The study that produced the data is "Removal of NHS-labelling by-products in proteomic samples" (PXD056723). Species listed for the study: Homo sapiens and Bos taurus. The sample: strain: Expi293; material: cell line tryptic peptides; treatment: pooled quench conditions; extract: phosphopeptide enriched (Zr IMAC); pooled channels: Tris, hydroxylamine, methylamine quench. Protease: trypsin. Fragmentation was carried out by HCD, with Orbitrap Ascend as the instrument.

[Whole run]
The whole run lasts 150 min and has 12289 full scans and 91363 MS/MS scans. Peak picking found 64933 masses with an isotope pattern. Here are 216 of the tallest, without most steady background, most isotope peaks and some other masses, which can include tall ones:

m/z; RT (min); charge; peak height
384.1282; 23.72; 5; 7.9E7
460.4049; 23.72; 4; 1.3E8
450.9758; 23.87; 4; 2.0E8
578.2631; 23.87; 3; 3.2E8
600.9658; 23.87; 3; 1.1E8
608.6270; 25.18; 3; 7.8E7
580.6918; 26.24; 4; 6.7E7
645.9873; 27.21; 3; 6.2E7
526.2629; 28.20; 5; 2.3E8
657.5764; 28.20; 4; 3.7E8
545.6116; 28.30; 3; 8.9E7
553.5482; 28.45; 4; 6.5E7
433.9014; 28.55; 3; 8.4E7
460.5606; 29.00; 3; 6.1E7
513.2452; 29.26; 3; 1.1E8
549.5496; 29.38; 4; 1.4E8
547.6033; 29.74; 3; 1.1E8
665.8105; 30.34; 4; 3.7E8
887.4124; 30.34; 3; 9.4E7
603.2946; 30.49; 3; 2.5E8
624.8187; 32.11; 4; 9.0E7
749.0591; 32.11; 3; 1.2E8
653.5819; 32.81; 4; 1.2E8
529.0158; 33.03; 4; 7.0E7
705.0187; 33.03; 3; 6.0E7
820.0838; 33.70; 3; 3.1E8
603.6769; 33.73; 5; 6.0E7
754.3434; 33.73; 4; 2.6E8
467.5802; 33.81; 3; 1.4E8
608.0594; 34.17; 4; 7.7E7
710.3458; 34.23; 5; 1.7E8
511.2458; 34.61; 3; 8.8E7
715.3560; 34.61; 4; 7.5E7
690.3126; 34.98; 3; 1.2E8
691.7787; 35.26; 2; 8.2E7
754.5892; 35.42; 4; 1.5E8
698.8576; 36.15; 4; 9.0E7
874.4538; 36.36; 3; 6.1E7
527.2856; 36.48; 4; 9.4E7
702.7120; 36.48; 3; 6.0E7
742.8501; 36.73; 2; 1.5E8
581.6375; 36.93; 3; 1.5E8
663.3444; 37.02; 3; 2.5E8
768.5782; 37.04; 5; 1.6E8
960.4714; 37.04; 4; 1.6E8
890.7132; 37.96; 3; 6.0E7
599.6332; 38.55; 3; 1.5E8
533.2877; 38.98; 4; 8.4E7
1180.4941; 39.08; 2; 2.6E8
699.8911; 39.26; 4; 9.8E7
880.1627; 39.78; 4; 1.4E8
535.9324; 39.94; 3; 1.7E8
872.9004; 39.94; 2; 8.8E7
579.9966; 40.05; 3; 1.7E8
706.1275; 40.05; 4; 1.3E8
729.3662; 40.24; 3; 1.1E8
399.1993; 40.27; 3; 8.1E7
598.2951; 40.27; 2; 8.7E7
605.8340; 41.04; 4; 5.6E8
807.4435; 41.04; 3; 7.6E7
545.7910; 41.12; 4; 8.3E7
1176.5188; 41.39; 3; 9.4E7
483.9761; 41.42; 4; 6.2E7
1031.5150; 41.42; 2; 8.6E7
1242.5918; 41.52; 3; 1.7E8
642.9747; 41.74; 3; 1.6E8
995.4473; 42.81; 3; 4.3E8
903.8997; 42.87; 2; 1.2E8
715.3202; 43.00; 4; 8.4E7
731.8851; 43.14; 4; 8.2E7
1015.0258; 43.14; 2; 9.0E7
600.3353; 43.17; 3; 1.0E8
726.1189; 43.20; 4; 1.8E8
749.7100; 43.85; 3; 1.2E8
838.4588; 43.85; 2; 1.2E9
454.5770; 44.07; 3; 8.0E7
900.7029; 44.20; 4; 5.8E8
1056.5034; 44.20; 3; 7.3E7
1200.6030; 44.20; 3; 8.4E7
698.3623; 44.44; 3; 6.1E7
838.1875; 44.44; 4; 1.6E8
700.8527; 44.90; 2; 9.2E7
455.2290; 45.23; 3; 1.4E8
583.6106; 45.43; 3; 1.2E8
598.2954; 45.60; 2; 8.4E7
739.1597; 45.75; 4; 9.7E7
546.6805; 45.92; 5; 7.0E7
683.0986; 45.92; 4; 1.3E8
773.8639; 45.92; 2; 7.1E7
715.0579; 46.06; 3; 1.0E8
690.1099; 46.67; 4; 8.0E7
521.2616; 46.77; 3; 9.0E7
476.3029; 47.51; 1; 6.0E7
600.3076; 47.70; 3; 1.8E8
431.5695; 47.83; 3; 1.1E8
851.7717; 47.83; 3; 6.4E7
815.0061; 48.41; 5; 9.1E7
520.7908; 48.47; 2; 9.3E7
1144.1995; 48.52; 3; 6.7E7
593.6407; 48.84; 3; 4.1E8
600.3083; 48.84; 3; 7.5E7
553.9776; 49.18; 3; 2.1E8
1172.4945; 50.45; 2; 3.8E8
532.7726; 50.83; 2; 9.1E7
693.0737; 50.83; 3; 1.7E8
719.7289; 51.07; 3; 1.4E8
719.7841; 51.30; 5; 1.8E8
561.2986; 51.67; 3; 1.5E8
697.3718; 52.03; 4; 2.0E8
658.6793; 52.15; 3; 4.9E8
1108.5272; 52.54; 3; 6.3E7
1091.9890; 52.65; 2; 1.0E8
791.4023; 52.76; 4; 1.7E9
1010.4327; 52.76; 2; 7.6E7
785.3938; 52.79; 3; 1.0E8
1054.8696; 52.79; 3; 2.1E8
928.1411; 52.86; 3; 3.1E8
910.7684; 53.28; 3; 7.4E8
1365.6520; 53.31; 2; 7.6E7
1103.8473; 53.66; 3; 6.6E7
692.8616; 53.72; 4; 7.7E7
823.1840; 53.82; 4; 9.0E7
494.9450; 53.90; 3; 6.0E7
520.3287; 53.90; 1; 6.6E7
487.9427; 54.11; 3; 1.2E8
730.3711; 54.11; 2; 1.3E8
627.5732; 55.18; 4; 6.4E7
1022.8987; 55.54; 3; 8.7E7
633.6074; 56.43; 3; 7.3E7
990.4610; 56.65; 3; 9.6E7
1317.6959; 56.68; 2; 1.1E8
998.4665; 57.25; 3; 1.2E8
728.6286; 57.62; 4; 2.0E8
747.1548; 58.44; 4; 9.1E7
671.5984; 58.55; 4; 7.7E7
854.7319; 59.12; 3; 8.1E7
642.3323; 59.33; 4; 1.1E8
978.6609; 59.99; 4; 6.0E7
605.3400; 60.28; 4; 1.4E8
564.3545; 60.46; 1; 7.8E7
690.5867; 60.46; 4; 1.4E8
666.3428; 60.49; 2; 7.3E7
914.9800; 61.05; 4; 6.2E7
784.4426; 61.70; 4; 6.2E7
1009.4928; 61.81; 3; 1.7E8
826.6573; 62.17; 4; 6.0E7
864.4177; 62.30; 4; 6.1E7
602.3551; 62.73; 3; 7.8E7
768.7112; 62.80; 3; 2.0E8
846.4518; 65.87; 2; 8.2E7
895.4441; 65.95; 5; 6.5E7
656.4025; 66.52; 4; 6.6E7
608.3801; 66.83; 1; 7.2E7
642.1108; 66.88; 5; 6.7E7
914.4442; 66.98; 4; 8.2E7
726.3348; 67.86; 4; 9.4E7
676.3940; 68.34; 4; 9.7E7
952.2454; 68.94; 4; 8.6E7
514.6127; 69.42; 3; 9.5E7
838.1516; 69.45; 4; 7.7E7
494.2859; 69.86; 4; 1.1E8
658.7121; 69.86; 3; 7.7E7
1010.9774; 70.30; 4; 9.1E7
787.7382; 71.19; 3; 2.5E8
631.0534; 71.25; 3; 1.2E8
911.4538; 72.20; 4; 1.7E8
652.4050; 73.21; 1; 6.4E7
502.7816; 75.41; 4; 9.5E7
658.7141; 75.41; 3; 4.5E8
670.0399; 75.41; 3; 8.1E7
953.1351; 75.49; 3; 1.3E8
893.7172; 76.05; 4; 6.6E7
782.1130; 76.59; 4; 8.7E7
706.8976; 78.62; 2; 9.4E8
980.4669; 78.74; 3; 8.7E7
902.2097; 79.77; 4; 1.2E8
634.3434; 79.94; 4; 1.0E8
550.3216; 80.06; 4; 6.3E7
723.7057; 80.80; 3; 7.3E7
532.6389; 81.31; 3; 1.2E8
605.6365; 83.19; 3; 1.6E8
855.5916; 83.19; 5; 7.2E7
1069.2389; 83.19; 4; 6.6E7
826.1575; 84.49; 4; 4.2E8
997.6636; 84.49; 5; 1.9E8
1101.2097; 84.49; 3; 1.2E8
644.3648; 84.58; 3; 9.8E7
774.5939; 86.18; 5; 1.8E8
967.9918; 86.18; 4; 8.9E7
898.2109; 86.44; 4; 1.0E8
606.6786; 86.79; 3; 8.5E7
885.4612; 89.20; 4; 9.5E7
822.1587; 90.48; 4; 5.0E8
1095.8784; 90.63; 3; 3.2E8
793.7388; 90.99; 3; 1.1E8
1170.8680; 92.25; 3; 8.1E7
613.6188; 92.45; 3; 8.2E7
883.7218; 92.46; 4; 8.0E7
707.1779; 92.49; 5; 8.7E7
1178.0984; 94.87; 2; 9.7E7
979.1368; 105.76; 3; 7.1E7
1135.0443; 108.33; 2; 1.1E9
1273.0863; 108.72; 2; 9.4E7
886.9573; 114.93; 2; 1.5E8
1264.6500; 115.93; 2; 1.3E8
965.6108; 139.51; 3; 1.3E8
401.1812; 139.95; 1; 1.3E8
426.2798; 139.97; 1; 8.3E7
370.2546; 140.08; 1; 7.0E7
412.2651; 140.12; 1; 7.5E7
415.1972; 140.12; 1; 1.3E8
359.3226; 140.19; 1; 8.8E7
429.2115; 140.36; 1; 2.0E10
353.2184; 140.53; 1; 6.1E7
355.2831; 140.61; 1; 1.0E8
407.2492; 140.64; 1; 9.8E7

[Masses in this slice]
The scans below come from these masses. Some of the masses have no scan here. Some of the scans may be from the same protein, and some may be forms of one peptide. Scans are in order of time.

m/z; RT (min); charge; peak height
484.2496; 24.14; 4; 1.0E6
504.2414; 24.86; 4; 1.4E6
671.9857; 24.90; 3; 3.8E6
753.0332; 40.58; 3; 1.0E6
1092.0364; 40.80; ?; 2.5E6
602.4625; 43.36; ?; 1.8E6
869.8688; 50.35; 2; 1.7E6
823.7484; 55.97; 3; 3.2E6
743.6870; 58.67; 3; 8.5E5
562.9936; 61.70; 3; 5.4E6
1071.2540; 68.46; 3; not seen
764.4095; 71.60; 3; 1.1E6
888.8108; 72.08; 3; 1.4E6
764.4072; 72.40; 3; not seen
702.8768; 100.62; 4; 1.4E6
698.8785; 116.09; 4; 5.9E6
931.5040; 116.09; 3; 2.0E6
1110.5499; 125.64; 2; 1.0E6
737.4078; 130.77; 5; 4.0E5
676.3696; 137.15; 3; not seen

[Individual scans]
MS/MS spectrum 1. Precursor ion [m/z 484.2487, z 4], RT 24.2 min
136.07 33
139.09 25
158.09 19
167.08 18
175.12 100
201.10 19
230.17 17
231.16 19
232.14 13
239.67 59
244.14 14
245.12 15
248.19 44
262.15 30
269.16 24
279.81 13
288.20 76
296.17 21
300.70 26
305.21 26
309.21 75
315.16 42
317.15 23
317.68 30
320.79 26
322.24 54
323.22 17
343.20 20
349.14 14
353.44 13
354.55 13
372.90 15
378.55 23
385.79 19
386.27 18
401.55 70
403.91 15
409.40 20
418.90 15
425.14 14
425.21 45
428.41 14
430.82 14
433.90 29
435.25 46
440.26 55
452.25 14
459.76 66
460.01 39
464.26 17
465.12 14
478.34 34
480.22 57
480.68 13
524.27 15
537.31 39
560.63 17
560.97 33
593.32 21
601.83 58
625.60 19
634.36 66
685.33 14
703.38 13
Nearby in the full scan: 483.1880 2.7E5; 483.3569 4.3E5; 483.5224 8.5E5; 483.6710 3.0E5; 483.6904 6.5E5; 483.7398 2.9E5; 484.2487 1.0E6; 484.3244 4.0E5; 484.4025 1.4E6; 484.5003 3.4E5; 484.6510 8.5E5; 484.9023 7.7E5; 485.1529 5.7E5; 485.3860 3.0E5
Putative IDs: {"[TMTpro]-SNSLRRDS[Phospho]PPPPAR": "leaning, 80%", "[TMTpro]-S[Phospho]NSLRRDSPPPPAR": "doubtful, 15%"}
Protein: Serine/threonine-protein kinase PAK 4 (PAK4, O96013)
Assigned peaks (best match):
y1-NH3: 158.09
y1: 175.12
y5^2: 269.16
tag ion: 305.21
y6^2: 317.68
y3: 343.20
b7^3: 378.55
y4: 440.26
p-H3PO4^4: 459.76
p-H3PO4^4+i: 460.01
y5: 537.31
b3: 593.32
b8-H3PO4^2: 601.83
y6: 634.36
y7-H3PO4: 703.38

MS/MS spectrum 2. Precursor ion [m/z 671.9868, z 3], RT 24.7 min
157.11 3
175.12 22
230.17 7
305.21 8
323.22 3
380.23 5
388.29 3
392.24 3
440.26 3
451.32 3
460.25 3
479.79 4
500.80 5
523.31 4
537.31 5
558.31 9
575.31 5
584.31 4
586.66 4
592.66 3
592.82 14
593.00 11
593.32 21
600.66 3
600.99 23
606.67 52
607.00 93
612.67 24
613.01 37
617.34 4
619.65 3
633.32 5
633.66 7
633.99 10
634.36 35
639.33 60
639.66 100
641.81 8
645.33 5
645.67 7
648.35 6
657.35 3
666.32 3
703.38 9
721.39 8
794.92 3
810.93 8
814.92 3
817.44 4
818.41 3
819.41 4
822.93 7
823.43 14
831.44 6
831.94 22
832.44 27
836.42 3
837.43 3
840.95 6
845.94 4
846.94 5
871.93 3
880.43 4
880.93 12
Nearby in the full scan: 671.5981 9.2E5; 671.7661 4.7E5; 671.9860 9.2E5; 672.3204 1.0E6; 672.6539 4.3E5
Putative IDs: {"[TMTpro]-SNS[Phospho]LRRDS[Phospho]PPPPAR": "fairly confident, 85%", "[TMTpro]-S[Phospho]NSLRRDS[Phospho]PPPPAR": "doubtful, 10%"}
Protein: Serine/threonine-protein kinase PAK 4 (PAK4, O96013)
Assigned peaks (best match):
y1-H2O: 157.11
y1: 175.12
tag ion: 305.21
b1: 392.24
y4: 440.26
int PPPPA: 460.25
b6-H3PO4^2: 500.80
y5: 537.31
b7-H3PO4^2: 558.31
b3-H3PO4: 575.31
y6-NH3: 617.34
y6: 634.36
p-H3PO4^3: 639.33
p-H3PO4^3+i: 639.66
b8-H3PO4^2: 641.81
y7-H3PO4: 703.38
y8-H3PO4: 818.41

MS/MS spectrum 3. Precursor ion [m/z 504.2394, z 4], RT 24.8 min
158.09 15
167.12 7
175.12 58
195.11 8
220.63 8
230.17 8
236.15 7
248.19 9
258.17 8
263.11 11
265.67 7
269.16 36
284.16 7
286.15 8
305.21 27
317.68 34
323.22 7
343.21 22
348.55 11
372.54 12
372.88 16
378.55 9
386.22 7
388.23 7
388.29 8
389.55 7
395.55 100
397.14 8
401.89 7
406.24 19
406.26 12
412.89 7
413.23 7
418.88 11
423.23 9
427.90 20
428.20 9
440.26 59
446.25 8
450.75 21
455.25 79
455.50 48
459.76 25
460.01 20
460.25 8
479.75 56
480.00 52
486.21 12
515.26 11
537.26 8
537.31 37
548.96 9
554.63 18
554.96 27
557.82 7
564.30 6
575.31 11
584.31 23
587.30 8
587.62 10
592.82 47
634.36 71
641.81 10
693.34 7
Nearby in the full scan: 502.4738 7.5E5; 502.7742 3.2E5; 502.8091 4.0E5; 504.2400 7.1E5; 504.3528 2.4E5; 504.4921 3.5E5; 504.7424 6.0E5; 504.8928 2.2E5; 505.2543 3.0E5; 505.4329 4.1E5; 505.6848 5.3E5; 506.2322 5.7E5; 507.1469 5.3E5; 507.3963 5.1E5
The same neutral mass as scan 2, at another charge and at about the same time. A modification may sit on another residue here, which would move the fragments between the two sites. Recurring here: that scan's y1, y4, y5 and y6.
Putative IDs: {"[TMTpro]-S[Phospho]NSLRRDS[Phospho]PPPPAR": "leaning, 70%", "[TMTpro]-SNS[Phospho]LRRDS[Phospho]PPPPAR": "doubtful, 15%"}
Protein: Serine/threonine-protein kinase PAK 4 (PAK4, O96013)
Assigned peaks (best match):
y1-NH3: 158.09
y1: 175.12
y4^2: 220.63
y5^2: 269.16
tag ion: 305.21
y6^2: 317.68
y3: 343.21
y4-NH3: 423.23
y4: 440.26
int PPPPA: 460.25
p-H3PO4^4: 479.75
p-H3PO4^4+i: 480.00
y5: 537.31
b3-H3PO4: 575.31
y6: 634.36
b8-H3PO4^2: 641.81

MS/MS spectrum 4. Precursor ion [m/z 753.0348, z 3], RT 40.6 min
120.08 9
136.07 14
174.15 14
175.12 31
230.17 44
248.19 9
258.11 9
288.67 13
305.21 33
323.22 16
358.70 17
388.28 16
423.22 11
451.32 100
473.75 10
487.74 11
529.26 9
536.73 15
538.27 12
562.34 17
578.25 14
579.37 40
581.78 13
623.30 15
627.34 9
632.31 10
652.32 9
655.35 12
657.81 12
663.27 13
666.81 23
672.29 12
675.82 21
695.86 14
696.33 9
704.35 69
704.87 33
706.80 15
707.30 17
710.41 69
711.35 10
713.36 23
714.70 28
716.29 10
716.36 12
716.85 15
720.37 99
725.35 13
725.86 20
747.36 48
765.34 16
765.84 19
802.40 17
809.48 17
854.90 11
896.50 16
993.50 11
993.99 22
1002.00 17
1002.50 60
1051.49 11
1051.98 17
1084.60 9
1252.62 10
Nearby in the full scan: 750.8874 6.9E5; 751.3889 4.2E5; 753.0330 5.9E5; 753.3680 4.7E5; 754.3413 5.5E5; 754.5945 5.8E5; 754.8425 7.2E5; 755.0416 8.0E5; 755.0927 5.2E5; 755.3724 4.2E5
Putative IDs: {"[TMTpro]-RDAS[Phospho]EETSTSVMQK[TMTpro]": "confident, 99%"}
Protein: Nonsense-mediated mRNA decay factor SMG9 (SMG9, Q9H0W8)
Assigned peaks:
b2^2: 288.67
tag ion: 305.21
b4-H3PO4^2: 358.70
b5-H3PO4^2: 423.22
y1: 451.32
b6-H3PO4^2: 487.74
b6^2: 536.73
b7-H3PO4^2: 538.27
y2-NH3: 562.34
b7-H2O^2: 578.25
y2: 579.37
b8-H3PO4^2: 581.78
b9-H3PO4^2: 632.31
b9-H2O^2: 672.29
b10-H3PO4^2: 675.82
y3: 710.41
y10-H2O^2: 713.36
b10-NH3^2: 716.29
p-H3PO4^3: 720.37
b11-H3PO4^2: 725.35
b11-H3PO4^2+i: 725.86
p-NH3^3: 747.36
b11-H2O^2: 765.34
b11-H2O^2+i: 765.84
y4: 809.48
b13-H3PO4^2: 854.90
y5: 896.50
y7: 1084.60

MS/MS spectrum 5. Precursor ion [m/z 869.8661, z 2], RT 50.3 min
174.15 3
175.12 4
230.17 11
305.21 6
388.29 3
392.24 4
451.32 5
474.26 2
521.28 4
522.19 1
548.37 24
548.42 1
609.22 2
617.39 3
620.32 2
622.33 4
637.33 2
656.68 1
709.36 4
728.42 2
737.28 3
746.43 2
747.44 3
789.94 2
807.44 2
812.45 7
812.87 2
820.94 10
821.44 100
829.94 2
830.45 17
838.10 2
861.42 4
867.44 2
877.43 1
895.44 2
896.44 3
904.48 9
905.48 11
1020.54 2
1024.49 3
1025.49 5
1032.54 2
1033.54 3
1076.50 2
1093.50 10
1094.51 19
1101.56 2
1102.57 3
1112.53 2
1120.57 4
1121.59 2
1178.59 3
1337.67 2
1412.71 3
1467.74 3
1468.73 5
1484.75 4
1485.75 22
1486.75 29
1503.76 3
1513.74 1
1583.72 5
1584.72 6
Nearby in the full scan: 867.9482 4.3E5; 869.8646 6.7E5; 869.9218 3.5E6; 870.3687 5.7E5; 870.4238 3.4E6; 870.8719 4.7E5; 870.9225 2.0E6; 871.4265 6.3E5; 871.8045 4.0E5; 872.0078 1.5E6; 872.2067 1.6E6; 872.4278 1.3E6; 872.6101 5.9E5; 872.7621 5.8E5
Putative IDs: {"[Acetyl]-SESGHS[Phospho]QPGLYGIER": "leaning, 75%", "[Acetyl]-S[Phospho]ESGHSQPGLYGIER": "doubtful, 15%"}
Protein: Nonsense-mediated mRNA decay factor SMG9 (SMG9, Q9H0W8)
Assigned peaks (best match):
y1: 175.12
y4: 474.26
b5-H2O: 522.19
b6-H3PO4: 609.22
y5: 637.33
b7-H3PO4: 737.28
y7: 807.44
y8: 904.48
y9: 1032.54
y10-H3PO4: 1101.56

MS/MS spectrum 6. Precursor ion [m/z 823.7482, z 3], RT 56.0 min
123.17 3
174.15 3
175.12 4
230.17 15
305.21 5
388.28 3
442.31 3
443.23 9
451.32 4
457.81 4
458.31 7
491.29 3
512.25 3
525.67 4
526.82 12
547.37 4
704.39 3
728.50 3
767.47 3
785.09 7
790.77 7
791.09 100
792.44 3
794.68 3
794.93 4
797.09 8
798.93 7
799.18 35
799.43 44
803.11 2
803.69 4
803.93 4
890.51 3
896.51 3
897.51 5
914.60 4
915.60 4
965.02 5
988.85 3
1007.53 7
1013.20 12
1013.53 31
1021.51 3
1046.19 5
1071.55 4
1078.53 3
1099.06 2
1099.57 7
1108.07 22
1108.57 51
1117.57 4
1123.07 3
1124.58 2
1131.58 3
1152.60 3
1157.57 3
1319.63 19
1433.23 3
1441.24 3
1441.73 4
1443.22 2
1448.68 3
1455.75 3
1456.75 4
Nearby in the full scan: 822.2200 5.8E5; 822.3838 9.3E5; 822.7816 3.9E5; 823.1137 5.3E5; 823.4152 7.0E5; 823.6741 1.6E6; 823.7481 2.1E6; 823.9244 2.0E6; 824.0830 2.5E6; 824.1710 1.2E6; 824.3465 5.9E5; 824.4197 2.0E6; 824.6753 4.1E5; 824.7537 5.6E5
Putative IDs: {"[TMTpro]-WK[TMTpro]EPGSGGPQNLS[Phospho]GPGGR": "confident, 99%"}
Protein: Nonsense-mediated mRNA decay factor SMG9 (SMG9, Q9H0W8)
Assigned peaks:
y1: 175.12
tag ion: 305.21
y5: 443.23
b1: 491.29
y6-H3PO4: 512.25
b3^2: 526.82
b8^2: 704.39
p-H3PO4^3: 791.09
b13-H3PO4^2: 965.02
y11-H3PO4: 1021.51
y12-H3PO4: 1078.53
y15-H3PO4: 1319.63
y16-H3PO4: 1448.68

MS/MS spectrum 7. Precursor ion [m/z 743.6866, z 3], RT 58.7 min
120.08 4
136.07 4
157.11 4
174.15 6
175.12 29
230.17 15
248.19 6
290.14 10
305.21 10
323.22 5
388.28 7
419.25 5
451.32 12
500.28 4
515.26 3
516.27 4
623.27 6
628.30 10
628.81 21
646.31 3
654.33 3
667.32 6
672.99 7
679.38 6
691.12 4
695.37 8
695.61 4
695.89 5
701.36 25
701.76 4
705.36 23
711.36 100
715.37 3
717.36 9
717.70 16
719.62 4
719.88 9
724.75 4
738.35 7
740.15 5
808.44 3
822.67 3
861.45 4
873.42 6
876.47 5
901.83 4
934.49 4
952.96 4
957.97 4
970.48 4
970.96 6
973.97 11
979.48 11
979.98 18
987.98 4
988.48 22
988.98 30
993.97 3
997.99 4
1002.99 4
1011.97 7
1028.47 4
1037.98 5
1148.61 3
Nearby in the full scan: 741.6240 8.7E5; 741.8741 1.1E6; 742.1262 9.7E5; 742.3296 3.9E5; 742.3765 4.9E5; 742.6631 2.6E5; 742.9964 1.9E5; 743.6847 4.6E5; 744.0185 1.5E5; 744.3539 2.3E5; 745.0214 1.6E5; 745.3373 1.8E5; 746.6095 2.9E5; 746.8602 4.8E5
Putative IDs: {"[TMTpro]-NITSSS[Phospho]PERHIFGEDR": "tentative, 55%", "[TMTpro]-NITS[Phospho]SSPERHIFGEDR": "doubtful, 15%", "[TMTpro]-NITSS[Phospho]SPERHIFGEDR": "doubtful, 10%", "[TMTpro]-NIT[Phospho]SSSPERHIFGEDR": "doubtful, 10%"}
Protein: Centriole and centriolar satellite protein OFD1 (OFD1, O75665)
Assigned peaks (best match):
imm. F: 120.08
y1-H2O: 157.11
y1: 175.12
y2: 290.14
tag ion: 305.21
b1: 419.25
y8^2: 515.26
y5: 623.27
y10^2: 628.30
y7: 873.42
b6-H3PO4: 876.47

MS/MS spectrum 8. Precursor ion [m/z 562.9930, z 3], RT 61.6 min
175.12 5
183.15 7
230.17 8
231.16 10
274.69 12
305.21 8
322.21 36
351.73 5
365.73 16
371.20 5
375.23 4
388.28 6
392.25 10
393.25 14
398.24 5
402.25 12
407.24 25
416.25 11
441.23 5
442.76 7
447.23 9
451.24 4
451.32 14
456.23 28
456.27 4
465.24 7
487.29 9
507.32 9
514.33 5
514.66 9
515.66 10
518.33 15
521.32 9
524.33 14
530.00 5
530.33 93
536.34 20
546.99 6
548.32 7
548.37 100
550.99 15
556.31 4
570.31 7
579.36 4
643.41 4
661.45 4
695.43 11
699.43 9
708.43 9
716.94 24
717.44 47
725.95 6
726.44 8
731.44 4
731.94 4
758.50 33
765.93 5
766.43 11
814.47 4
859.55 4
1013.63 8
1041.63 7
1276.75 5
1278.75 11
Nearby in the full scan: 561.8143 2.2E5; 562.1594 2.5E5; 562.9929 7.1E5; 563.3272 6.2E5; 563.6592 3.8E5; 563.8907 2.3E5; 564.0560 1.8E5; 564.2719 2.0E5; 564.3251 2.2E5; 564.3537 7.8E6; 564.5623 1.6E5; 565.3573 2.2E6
Putative IDs: {"[TMTpro]-RLS[Phospho]STPLPK[TMTpro]": "confident, 98%"}
Protein: Centriole and centriolar satellite protein OFD1 (OFD1, O75665)
Assigned peaks:
b1^2: 231.16
y2^2: 274.69
tag ion: 305.21
b3-H3PO4^2: 322.21
b4-H3PO4^2: 365.73
b3^2: 371.20
b5-H3PO4^2: 416.25
y1: 451.32
b5-H2O^2: 456.23
b5^2: 465.24
b7-H3PO4^2: 521.32
p-H3PO4^3: 530.33
y2: 548.37
b7^2: 570.31
b3-H3PO4: 643.41
y3: 661.45
y4: 758.50
y5: 859.55
b7-H3PO4: 1041.63

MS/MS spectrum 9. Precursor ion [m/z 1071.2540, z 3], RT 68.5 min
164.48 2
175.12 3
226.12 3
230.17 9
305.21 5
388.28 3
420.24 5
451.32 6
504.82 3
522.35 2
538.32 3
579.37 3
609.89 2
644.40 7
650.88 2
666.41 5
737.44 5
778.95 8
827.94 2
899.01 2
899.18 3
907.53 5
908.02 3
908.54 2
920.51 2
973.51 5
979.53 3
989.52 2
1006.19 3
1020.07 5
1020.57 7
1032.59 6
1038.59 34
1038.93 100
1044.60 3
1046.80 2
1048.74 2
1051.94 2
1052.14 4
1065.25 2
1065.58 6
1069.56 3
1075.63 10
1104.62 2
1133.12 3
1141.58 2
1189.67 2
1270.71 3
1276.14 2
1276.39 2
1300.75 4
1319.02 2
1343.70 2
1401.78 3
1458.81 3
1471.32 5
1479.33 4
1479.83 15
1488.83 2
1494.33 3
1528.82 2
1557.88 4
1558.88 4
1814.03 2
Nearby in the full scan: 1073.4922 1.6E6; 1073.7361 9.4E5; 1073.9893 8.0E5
Putative IDs: {"[TMTpro]-DK[TMTpro]RPLS[Phospho]GPDVGTPQPAGLASGAK[TMTpro]": "confident, 99%"}
Protein: Serine/threonine-protein kinase PAK 4 (PAK4, O96013)
Assigned peaks:
int PAG: 226.12
tag ion: 305.21
b1: 420.24
y1: 451.32
b3^2: 504.82
y2: 522.35
y9^2: 538.32
y3: 579.37
b5^2: 609.89
b6-H3PO4^2: 644.40
y11^2: 650.88
y4: 666.41
y5: 737.44
b9-H3PO4^2: 778.95
b9^2: 827.94
b14-H3PO4^2: 1020.07
b14-H3PO4^2+i: 1020.57
p-H3PO4^3: 1038.59
p-H3PO4^3+i: 1038.93
p-H2O^3: 1065.25
p-NH3^3: 1065.58
y9: 1075.63
y11: 1300.75
y13: 1458.81
y14: 1557.88
y14+i: 1558.88
b12-H3PO4: 1814.03

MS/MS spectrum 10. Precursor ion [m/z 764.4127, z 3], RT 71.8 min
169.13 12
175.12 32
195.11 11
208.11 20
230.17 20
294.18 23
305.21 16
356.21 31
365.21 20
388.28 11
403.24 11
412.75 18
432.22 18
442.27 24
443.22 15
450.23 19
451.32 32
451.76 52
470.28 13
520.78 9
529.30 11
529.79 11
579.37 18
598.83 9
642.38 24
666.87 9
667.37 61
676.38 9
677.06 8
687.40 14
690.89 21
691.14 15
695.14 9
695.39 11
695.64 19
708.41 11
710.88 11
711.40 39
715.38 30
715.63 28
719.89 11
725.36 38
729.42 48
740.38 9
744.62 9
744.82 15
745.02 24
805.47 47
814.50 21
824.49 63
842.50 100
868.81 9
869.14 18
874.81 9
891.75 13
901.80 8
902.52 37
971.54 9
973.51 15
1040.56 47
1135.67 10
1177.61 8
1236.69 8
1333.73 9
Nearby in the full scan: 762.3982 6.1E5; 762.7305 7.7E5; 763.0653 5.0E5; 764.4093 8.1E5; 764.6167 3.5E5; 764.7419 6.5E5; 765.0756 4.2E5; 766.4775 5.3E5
Putative IDs: {"[TMTpro]-HSLSIPPVSS[Phospho]PPEQK[TMTpro]": "fairly confident, 85%", "[TMTpro]-HSLSIPPVS[Phospho]SPPEQK[TMTpro]": "doubtful, 10%"}
Protein: Centriole and centriolar satellite protein OFD1 (OFD1, O75665)
Assigned peaks (best match):
int PP: 195.11
int PPV: 294.18
tag ion: 305.21
b4-H2O^2: 356.21
b4^2: 365.21
y4^2: 403.24
b5-H2O^2: 412.75
b1: 442.27
y1: 451.32
y5^2: 451.76
b6^2: 470.28
b2: 529.30
y7-H3PO4^2: 529.79
y2: 579.37
b3: 642.38
y10-H3PO4^2: 676.38
y3: 708.41
b4-H2O: 711.40
y10^2: 725.36
b4: 729.42
y4: 805.47
a5: 814.50
b5-H2O: 824.49
b5: 842.50
y5: 902.52
y6-H3PO4: 971.54
b8: 1135.67

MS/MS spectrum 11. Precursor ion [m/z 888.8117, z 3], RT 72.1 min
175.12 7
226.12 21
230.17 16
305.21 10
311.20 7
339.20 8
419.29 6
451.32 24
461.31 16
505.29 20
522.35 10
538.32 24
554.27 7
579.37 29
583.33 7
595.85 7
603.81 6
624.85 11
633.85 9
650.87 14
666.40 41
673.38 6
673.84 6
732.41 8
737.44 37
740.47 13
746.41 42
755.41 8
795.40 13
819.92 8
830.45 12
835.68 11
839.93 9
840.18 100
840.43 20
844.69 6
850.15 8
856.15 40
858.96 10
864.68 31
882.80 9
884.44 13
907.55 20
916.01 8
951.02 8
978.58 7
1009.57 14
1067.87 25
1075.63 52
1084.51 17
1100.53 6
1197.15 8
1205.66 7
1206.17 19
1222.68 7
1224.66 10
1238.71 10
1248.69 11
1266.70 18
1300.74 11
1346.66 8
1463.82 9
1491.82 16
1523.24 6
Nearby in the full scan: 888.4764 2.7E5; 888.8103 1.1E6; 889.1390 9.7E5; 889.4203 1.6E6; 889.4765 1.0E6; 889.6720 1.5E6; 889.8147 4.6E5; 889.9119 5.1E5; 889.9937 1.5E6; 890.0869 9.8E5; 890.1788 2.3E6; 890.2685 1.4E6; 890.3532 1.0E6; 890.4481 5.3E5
Compared with scan 9, this peptide measures about 547.33 Da lighter. Recurring here: scan 9's y2, y3, y4, y5, y9, y9^2, y11 and y11^2. Moved by the same mass, divided by the ion's charge: that scan's b9^2 to 554.27 (b7^2 here).
Putative IDs: {"[TMTpro]-RPLS[Phospho]GPDVGTPQPAGLASGAK[TMTpro]": "confident, 99%"}
Protein: Serine/threonine-protein kinase PAK 4 (PAK4, O96013)
Assigned peaks:
int PQ: 226.12
tag ion: 305.21
int PAGL: 339.20
y1: 451.32
b1: 461.31
b7-H3PO4^2: 505.29
y2: 522.35
y9^2: 538.32
b7^2: 554.27
y3: 579.37
b9-H3PO4^2: 583.33
b8^2: 603.81
b10-H3PO4^2: 633.85
y11^2: 650.87
y4: 666.40
b10-H2O^2: 673.84
y5: 737.44
b4-H3PO4: 740.47
b12-H3PO4^2: 746.41
b12^2: 795.40
b14-H3PO4^2: 830.45
p-H3PO4^3: 856.15
b15-H3PO4^2: 858.96
p-H2O^3: 882.80
y7: 907.55
b17-H3PO4^2: 951.02
y8: 978.58
b7-H3PO4: 1009.57
y9: 1075.63
b10-H3PO4: 1266.70
y11: 1300.74
b10-H2O: 1346.66
b12-H3PO4: 1491.82

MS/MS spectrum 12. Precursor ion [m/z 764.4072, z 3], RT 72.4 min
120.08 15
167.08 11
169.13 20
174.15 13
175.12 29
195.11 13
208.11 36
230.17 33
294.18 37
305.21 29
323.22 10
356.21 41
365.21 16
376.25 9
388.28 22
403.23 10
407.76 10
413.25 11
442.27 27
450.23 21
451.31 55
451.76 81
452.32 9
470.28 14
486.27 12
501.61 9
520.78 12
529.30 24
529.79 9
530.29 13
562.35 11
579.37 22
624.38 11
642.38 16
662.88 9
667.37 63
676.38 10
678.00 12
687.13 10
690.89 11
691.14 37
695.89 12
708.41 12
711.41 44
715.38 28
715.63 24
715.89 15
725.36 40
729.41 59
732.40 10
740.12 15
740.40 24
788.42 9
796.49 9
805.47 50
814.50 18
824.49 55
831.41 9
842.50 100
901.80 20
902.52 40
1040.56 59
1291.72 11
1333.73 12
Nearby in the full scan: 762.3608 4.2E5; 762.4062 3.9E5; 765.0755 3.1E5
The same precursor as scan 10. The peaks in common include scan 10's y1, y2, y3, y4, y4^2, y5, y5^2 and y10^2.
Putative IDs: {"[TMTpro]-HSLSIPPVSS[Phospho]PPEQK[TMTpro]": "fairly confident, 90%", "[TMTpro]-HSLSIPPVS[Phospho]SPPEQK[TMTpro]": "doubtful, 5%"}
Protein: Centriole and centriolar satellite protein OFD1 (OFD1, O75665)
Assigned peaks (best match):
int PP: 195.11
int PPV: 294.18
tag ion: 305.21
b4-H2O^2: 356.21
b4^2: 365.21
y4^2: 403.23
b1: 442.27
y1: 451.31
y5^2: 451.76
b6^2: 470.28
y6-H3PO4^2: 486.27
b2: 529.30
y7-H3PO4^2: 529.79
y2-NH3: 562.35
y2: 579.37
b3-H2O: 624.38
b3: 642.38
y10-H3PO4^2: 676.38
y3: 708.41
b4-H2O: 711.41
y10^2: 725.36
b4: 729.41
y4: 805.47
a5: 814.50
b5-H2O: 824.49
b5: 842.50
y5: 902.52
b10-H3PO4: 1291.72

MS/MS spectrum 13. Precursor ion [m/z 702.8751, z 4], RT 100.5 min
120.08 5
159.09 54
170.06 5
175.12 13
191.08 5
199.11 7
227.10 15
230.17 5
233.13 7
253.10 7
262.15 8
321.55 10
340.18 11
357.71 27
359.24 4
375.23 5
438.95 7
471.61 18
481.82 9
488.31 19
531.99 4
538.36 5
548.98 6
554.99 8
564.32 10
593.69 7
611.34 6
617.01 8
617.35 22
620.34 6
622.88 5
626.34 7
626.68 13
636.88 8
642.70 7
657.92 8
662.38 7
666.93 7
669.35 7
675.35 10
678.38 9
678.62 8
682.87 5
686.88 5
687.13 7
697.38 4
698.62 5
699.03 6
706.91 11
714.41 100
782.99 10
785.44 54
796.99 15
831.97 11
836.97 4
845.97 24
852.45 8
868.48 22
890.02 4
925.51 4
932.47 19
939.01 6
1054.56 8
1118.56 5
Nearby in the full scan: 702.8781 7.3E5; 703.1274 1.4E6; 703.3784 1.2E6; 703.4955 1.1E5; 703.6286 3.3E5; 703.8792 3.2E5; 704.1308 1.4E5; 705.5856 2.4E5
Putative IDs: {"[TMTpro]-RK[TMTpro]S[Phospho]LVGTPYWM[Oxidation]APELISR": "confident, 99%"}
Protein: Serine/threonine-protein kinase PAK 4 (PAK4, O96013)
Assigned peaks:
imm. W: 159.09
y1: 175.12
int TP: 199.11
int PE: 227.10
y2: 262.15
int PEL: 340.18
y6^2: 357.71
y3: 375.23
b3-H3PO4^2: 481.82
y4: 488.31
b4-H3PO4^2: 538.36
b9^3: 564.32
y5: 617.35
b10^3: 626.34
b10^3+i: 626.68
b5^2: 636.88
b7-H3PO4^2: 666.93
b11^3: 675.35
p-CH4SO^4: 686.88
p-CH4SO^4+i: 687.13
y6-NH3: 697.38
p-NH3^4: 698.62
b12^3: 699.03
b7-H2O^2: 706.91
y6: 714.41
y7: 785.44
b9-H3PO4^2: 796.99
b9-H2O^2: 836.97
b9^2: 845.97
y8-CH4SO: 868.48
b10-H3PO4^2: 890.02
y8: 932.47
b10^2: 939.01
y9-CH4SO: 1054.56
y9: 1118.56

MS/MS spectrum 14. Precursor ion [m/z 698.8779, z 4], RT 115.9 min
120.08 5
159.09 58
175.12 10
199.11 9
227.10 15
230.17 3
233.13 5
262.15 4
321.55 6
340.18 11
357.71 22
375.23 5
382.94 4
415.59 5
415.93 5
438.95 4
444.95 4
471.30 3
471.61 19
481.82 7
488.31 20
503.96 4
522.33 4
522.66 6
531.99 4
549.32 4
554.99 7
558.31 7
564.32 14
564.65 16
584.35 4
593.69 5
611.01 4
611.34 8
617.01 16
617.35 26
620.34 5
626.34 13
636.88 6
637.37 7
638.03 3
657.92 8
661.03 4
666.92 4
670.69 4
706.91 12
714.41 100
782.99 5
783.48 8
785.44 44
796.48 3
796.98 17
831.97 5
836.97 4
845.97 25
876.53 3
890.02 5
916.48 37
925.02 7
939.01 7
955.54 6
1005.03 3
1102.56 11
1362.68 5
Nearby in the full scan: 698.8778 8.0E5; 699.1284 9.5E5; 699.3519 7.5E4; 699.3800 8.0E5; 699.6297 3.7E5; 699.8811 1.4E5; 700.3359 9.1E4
Against scan 13, this peptide measures about 15.99 Da lighter. Shared peaks include scan 13's y1, y2, y3, y4, y5, y6, y6^2 and y7. Moved by the same mass: that scan's y8 to 916.48, y9 to 1102.56.
Putative IDs: {"[TMTpro]-RK[TMTpro]S[Phospho]LVGTPYWMAPELISR": "fairly confident, 95%"}
Protein: Serine/threonine-protein kinase PAK 4 (PAK4, O96013)
Assigned peaks:
imm. W: 159.09
y1: 175.12
int TP: 199.11
int PE: 227.10
y2: 262.15
int PEL: 340.18
y6^2: 357.71
y3: 375.23
b3-H3PO4^2: 481.82
y4: 488.31
b9^3: 564.32
b9^3+i: 564.65
y5: 617.35
b10^3: 626.34
b5^2: 636.88
b7-H3PO4^2: 666.92
b7-H2O^2: 706.91
y6: 714.41
y7: 785.44
b9-H3PO4^2: 796.98
b9-H2O^2: 836.97
b9^2: 845.97
b10-H3PO4^2: 890.02
y8: 916.48
b10^2: 939.01
b11-H3PO4^2: 955.54
y9: 1102.56
y11: 1362.68

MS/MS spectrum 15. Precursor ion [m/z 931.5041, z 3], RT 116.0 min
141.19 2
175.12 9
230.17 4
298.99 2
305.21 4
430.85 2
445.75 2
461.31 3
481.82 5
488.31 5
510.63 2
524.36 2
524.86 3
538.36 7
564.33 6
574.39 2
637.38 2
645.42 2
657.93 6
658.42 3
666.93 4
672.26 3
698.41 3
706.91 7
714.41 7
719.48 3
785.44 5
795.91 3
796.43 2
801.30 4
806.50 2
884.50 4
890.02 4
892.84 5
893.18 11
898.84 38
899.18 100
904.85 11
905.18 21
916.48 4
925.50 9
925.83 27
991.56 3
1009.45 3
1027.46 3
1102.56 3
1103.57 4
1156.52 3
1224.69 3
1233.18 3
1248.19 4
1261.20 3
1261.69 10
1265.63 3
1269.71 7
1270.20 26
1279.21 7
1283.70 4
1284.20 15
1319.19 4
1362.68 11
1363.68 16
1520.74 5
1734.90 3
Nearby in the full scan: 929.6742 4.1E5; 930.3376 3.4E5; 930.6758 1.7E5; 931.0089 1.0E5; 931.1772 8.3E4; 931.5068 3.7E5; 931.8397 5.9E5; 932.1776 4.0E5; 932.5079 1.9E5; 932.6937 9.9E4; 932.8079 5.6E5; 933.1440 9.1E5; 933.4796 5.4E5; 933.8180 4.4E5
Same neutral mass as scan 14, in a different charge state and at about the same time. Shared peaks include that scan's y1, y4, y6, y7, y8, y9 and y11.
Putative IDs: {"[TMTpro]-RK[TMTpro]S[Phospho]LVGTPYWMAPELISR": "confident, 99%"}
Protein: Serine/threonine-protein kinase PAK 4 (PAK4, O96013)
Assigned peaks:
y1: 175.12
tag ion: 305.21
b1: 461.31
b3-H3PO4^2: 481.82
y4: 488.31
b4-H3PO4^2: 538.36
b7-H3PO4^2: 666.93
b7-H2O^2: 706.91
y6: 714.41
y7: 785.44
b10-H3PO4^2: 890.02
p-H3PO4^3: 898.84
p-H3PO4^3+i: 899.18
y8: 916.48
p-H2O^3: 925.50
p-NH3^3: 925.83
y9: 1102.56
y9+i: 1103.57
y10: 1265.63
y11: 1362.68
y11+i: 1363.68
y13: 1520.74

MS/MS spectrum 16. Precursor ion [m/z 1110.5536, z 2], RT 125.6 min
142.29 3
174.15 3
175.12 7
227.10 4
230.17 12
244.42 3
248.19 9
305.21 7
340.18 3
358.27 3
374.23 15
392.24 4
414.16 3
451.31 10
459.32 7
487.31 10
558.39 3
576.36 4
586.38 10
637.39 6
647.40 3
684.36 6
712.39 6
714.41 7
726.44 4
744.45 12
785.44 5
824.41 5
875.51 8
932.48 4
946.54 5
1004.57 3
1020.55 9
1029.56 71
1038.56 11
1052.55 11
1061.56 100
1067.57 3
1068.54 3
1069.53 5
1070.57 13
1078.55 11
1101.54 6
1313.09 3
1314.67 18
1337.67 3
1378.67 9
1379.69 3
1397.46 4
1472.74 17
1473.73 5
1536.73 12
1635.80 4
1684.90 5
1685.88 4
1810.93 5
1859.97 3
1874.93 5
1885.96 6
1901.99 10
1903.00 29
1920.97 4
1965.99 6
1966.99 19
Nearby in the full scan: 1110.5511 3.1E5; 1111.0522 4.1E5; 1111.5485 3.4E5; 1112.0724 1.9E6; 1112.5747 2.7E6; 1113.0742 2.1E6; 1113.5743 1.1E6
Against scan 13, this peptide measures about 588.38 Da lighter. Recurring here: scan 13's y1, y6, y7 and y8.
Putative IDs: {"[TMTpro]-S[Phospho]LVGTPYWM[Oxidation]APELISR": "confident, 99%"}
Protein: Serine/threonine-protein kinase PAK 4 (PAK4, O96013)
Assigned peaks:
y1: 175.12
tag ion: 305.21
int PEL: 340.18
b2-H3PO4: 487.31
b3-H3PO4: 586.38
b3: 684.36
y6: 714.41
b5-H3PO4: 744.45
y7: 785.44
b5-H2O: 824.41
y8: 932.48
b7-H3PO4: 1004.57
p-H3PO4^2: 1061.56
p-CH4SO^2: 1078.55
p-H2O^2: 1101.54
y11-CH4SO: 1314.67
b9-H3PO4: 1337.67
y11: 1378.67
y13-CH4SO: 1472.74
y13: 1536.73
y14: 1635.80

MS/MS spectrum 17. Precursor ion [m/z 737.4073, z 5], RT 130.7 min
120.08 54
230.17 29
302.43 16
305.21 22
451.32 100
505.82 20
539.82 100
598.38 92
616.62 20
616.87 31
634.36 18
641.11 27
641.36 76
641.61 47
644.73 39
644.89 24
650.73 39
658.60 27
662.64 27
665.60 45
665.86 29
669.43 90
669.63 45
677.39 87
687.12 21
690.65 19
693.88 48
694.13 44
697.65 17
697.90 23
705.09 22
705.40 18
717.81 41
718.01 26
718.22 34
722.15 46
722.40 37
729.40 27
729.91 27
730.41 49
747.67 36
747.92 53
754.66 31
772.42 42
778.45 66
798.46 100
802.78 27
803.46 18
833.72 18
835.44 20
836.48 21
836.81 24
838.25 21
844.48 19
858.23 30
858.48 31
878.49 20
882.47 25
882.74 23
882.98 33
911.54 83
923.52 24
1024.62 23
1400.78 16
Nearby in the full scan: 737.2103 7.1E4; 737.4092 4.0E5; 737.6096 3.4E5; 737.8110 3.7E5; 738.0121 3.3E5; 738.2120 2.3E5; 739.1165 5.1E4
Putative IDs: {"[TMTpro]-NSAK[TMTpro]S[Phospho]PLAAK[TMTpro]S[Phospho]PPSLHLLEAFK[TMTpro]": "leaning, 75%", "[TMTpro]-NS[Phospho]AK[TMTpro]SPLAAK[TMTpro]S[Phospho]PPSLHLLEAFK[TMTpro]": "doubtful, 10%"}
Protein: Centriole and centriolar satellite protein OFD1 (OFD1, O75665)
Assigned peaks (best match):
imm. F: 120.08
tag ion: 305.21
y1: 451.32
b5-H3PO4^2: 539.82
y2: 598.38
b7-H3PO4^2: 644.89
b7^2: 693.88
p-H3PO4^5: 717.81
p-H3PO4^5+i: 718.01
p-H3PO4^5+2i: 718.22
b8^2: 729.40
y11^2: 778.45
y4: 798.46
y5: 911.54
y6: 1024.62

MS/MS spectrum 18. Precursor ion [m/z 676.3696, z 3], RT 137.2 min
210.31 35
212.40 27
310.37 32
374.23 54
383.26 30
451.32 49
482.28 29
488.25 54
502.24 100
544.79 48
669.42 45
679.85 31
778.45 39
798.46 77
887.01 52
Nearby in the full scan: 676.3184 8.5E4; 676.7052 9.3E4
Putative IDs: {"[TMTpro]-S[Phospho]PPSLHLLEAFK[TMTpro]": "fairly confident, 85%"}
Protein: Centriole and centriolar satellite protein OFD1 (OFD1, O75665)
Assigned peaks:
y1: 451.32
b6^2: 502.24
y3: 669.42
b9^2: 679.85
y11^2: 778.45
y4: 798.46

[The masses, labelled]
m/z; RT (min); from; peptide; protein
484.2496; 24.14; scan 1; [TMTpro]-SNSLRRDS[Phospho]PPPPAR (site uncertain); PAK4
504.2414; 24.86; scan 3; [TMTpro]-S[Phospho]NSLRRDS[Phospho]PPPPAR (site uncertain); PAK4
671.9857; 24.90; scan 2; [TMTpro]-SNS[Phospho]LRRDS[Phospho]PPPPAR (site uncertain); PAK4
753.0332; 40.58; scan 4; [TMTpro]-RDAS[Phospho]EETSTSVMQK[TMTpro]; SMG9
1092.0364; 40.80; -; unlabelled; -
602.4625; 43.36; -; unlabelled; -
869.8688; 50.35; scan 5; [Acetyl]-SESGHS[Phospho]QPGLYGIER (site uncertain); SMG9
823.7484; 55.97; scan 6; [TMTpro]-WK[TMTpro]EPGSGGPQNLS[Phospho]GPGGR; SMG9
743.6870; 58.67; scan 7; [TMTpro]-NITSSS[Phospho]PERHIFGEDR (site uncertain); OFD1
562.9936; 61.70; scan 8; [TMTpro]-RLS[Phospho]STPLPK[TMTpro]; OFD1
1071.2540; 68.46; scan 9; [TMTpro]-DK[TMTpro]RPLS[Phospho]GPDVGTPQPAGLASGAK[TMTpro]; PAK4
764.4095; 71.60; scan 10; [TMTpro]-HSLSIPPVSS[Phospho]PPEQK[TMTpro] (site uncertain); OFD1
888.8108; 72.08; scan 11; [TMTpro]-RPLS[Phospho]GPDVGTPQPAGLASGAK[TMTpro]; PAK4
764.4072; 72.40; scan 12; [TMTpro]-HSLSIPPVSS[Phospho]PPEQK[TMTpro] (site uncertain); OFD1
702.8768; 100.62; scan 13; [TMTpro]-RK[TMTpro]S[Phospho]LVGTPYWM[Oxidation]APELISR; PAK4
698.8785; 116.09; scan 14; [TMTpro]-RK[TMTpro]S[Phospho]LVGTPYWMAPELISR; PAK4
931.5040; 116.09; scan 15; [TMTpro]-RK[TMTpro]S[Phospho]LVGTPYWMAPELISR; PAK4
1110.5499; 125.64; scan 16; [TMTpro]-S[Phospho]LVGTPYWM[Oxidation]APELISR; PAK4
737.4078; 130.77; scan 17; [TMTpro]-NSAK[TMTpro]S[Phospho]PLAAK[TMTpro]S[Phospho]PPSLHLLEAFK[TMTpro] (site uncertain); OFD1
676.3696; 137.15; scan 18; [TMTpro]-S[Phospho]PPSLHLLEAFK[TMTpro]; OFD1

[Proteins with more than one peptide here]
- Scans 1, 2, 3, 9, 11, 13, 14, 15 and 16: 5 peptides of Serine/threonine-protein kinase PAK 4 (PAK4, O96013). These scans cover residues 97-110, 176-198 and 472-489 of its 591 residues.
- Scans 4, 5 and 6: 3 peptides of Nonsense-mediated mRNA decay factor SMG9 (SMG9, Q9H0W8). These scans cover residues 2-16, 20-37 and 50-63 of its 520 residues.
- Scans 7, 8, 10, 12, 17 and 18: 5 peptides of Centriole and centriolar satellite protein OFD1 (OFD1, O75665). These scans cover residues 659-696, 733-741 and 780-794 of its 1012 residues.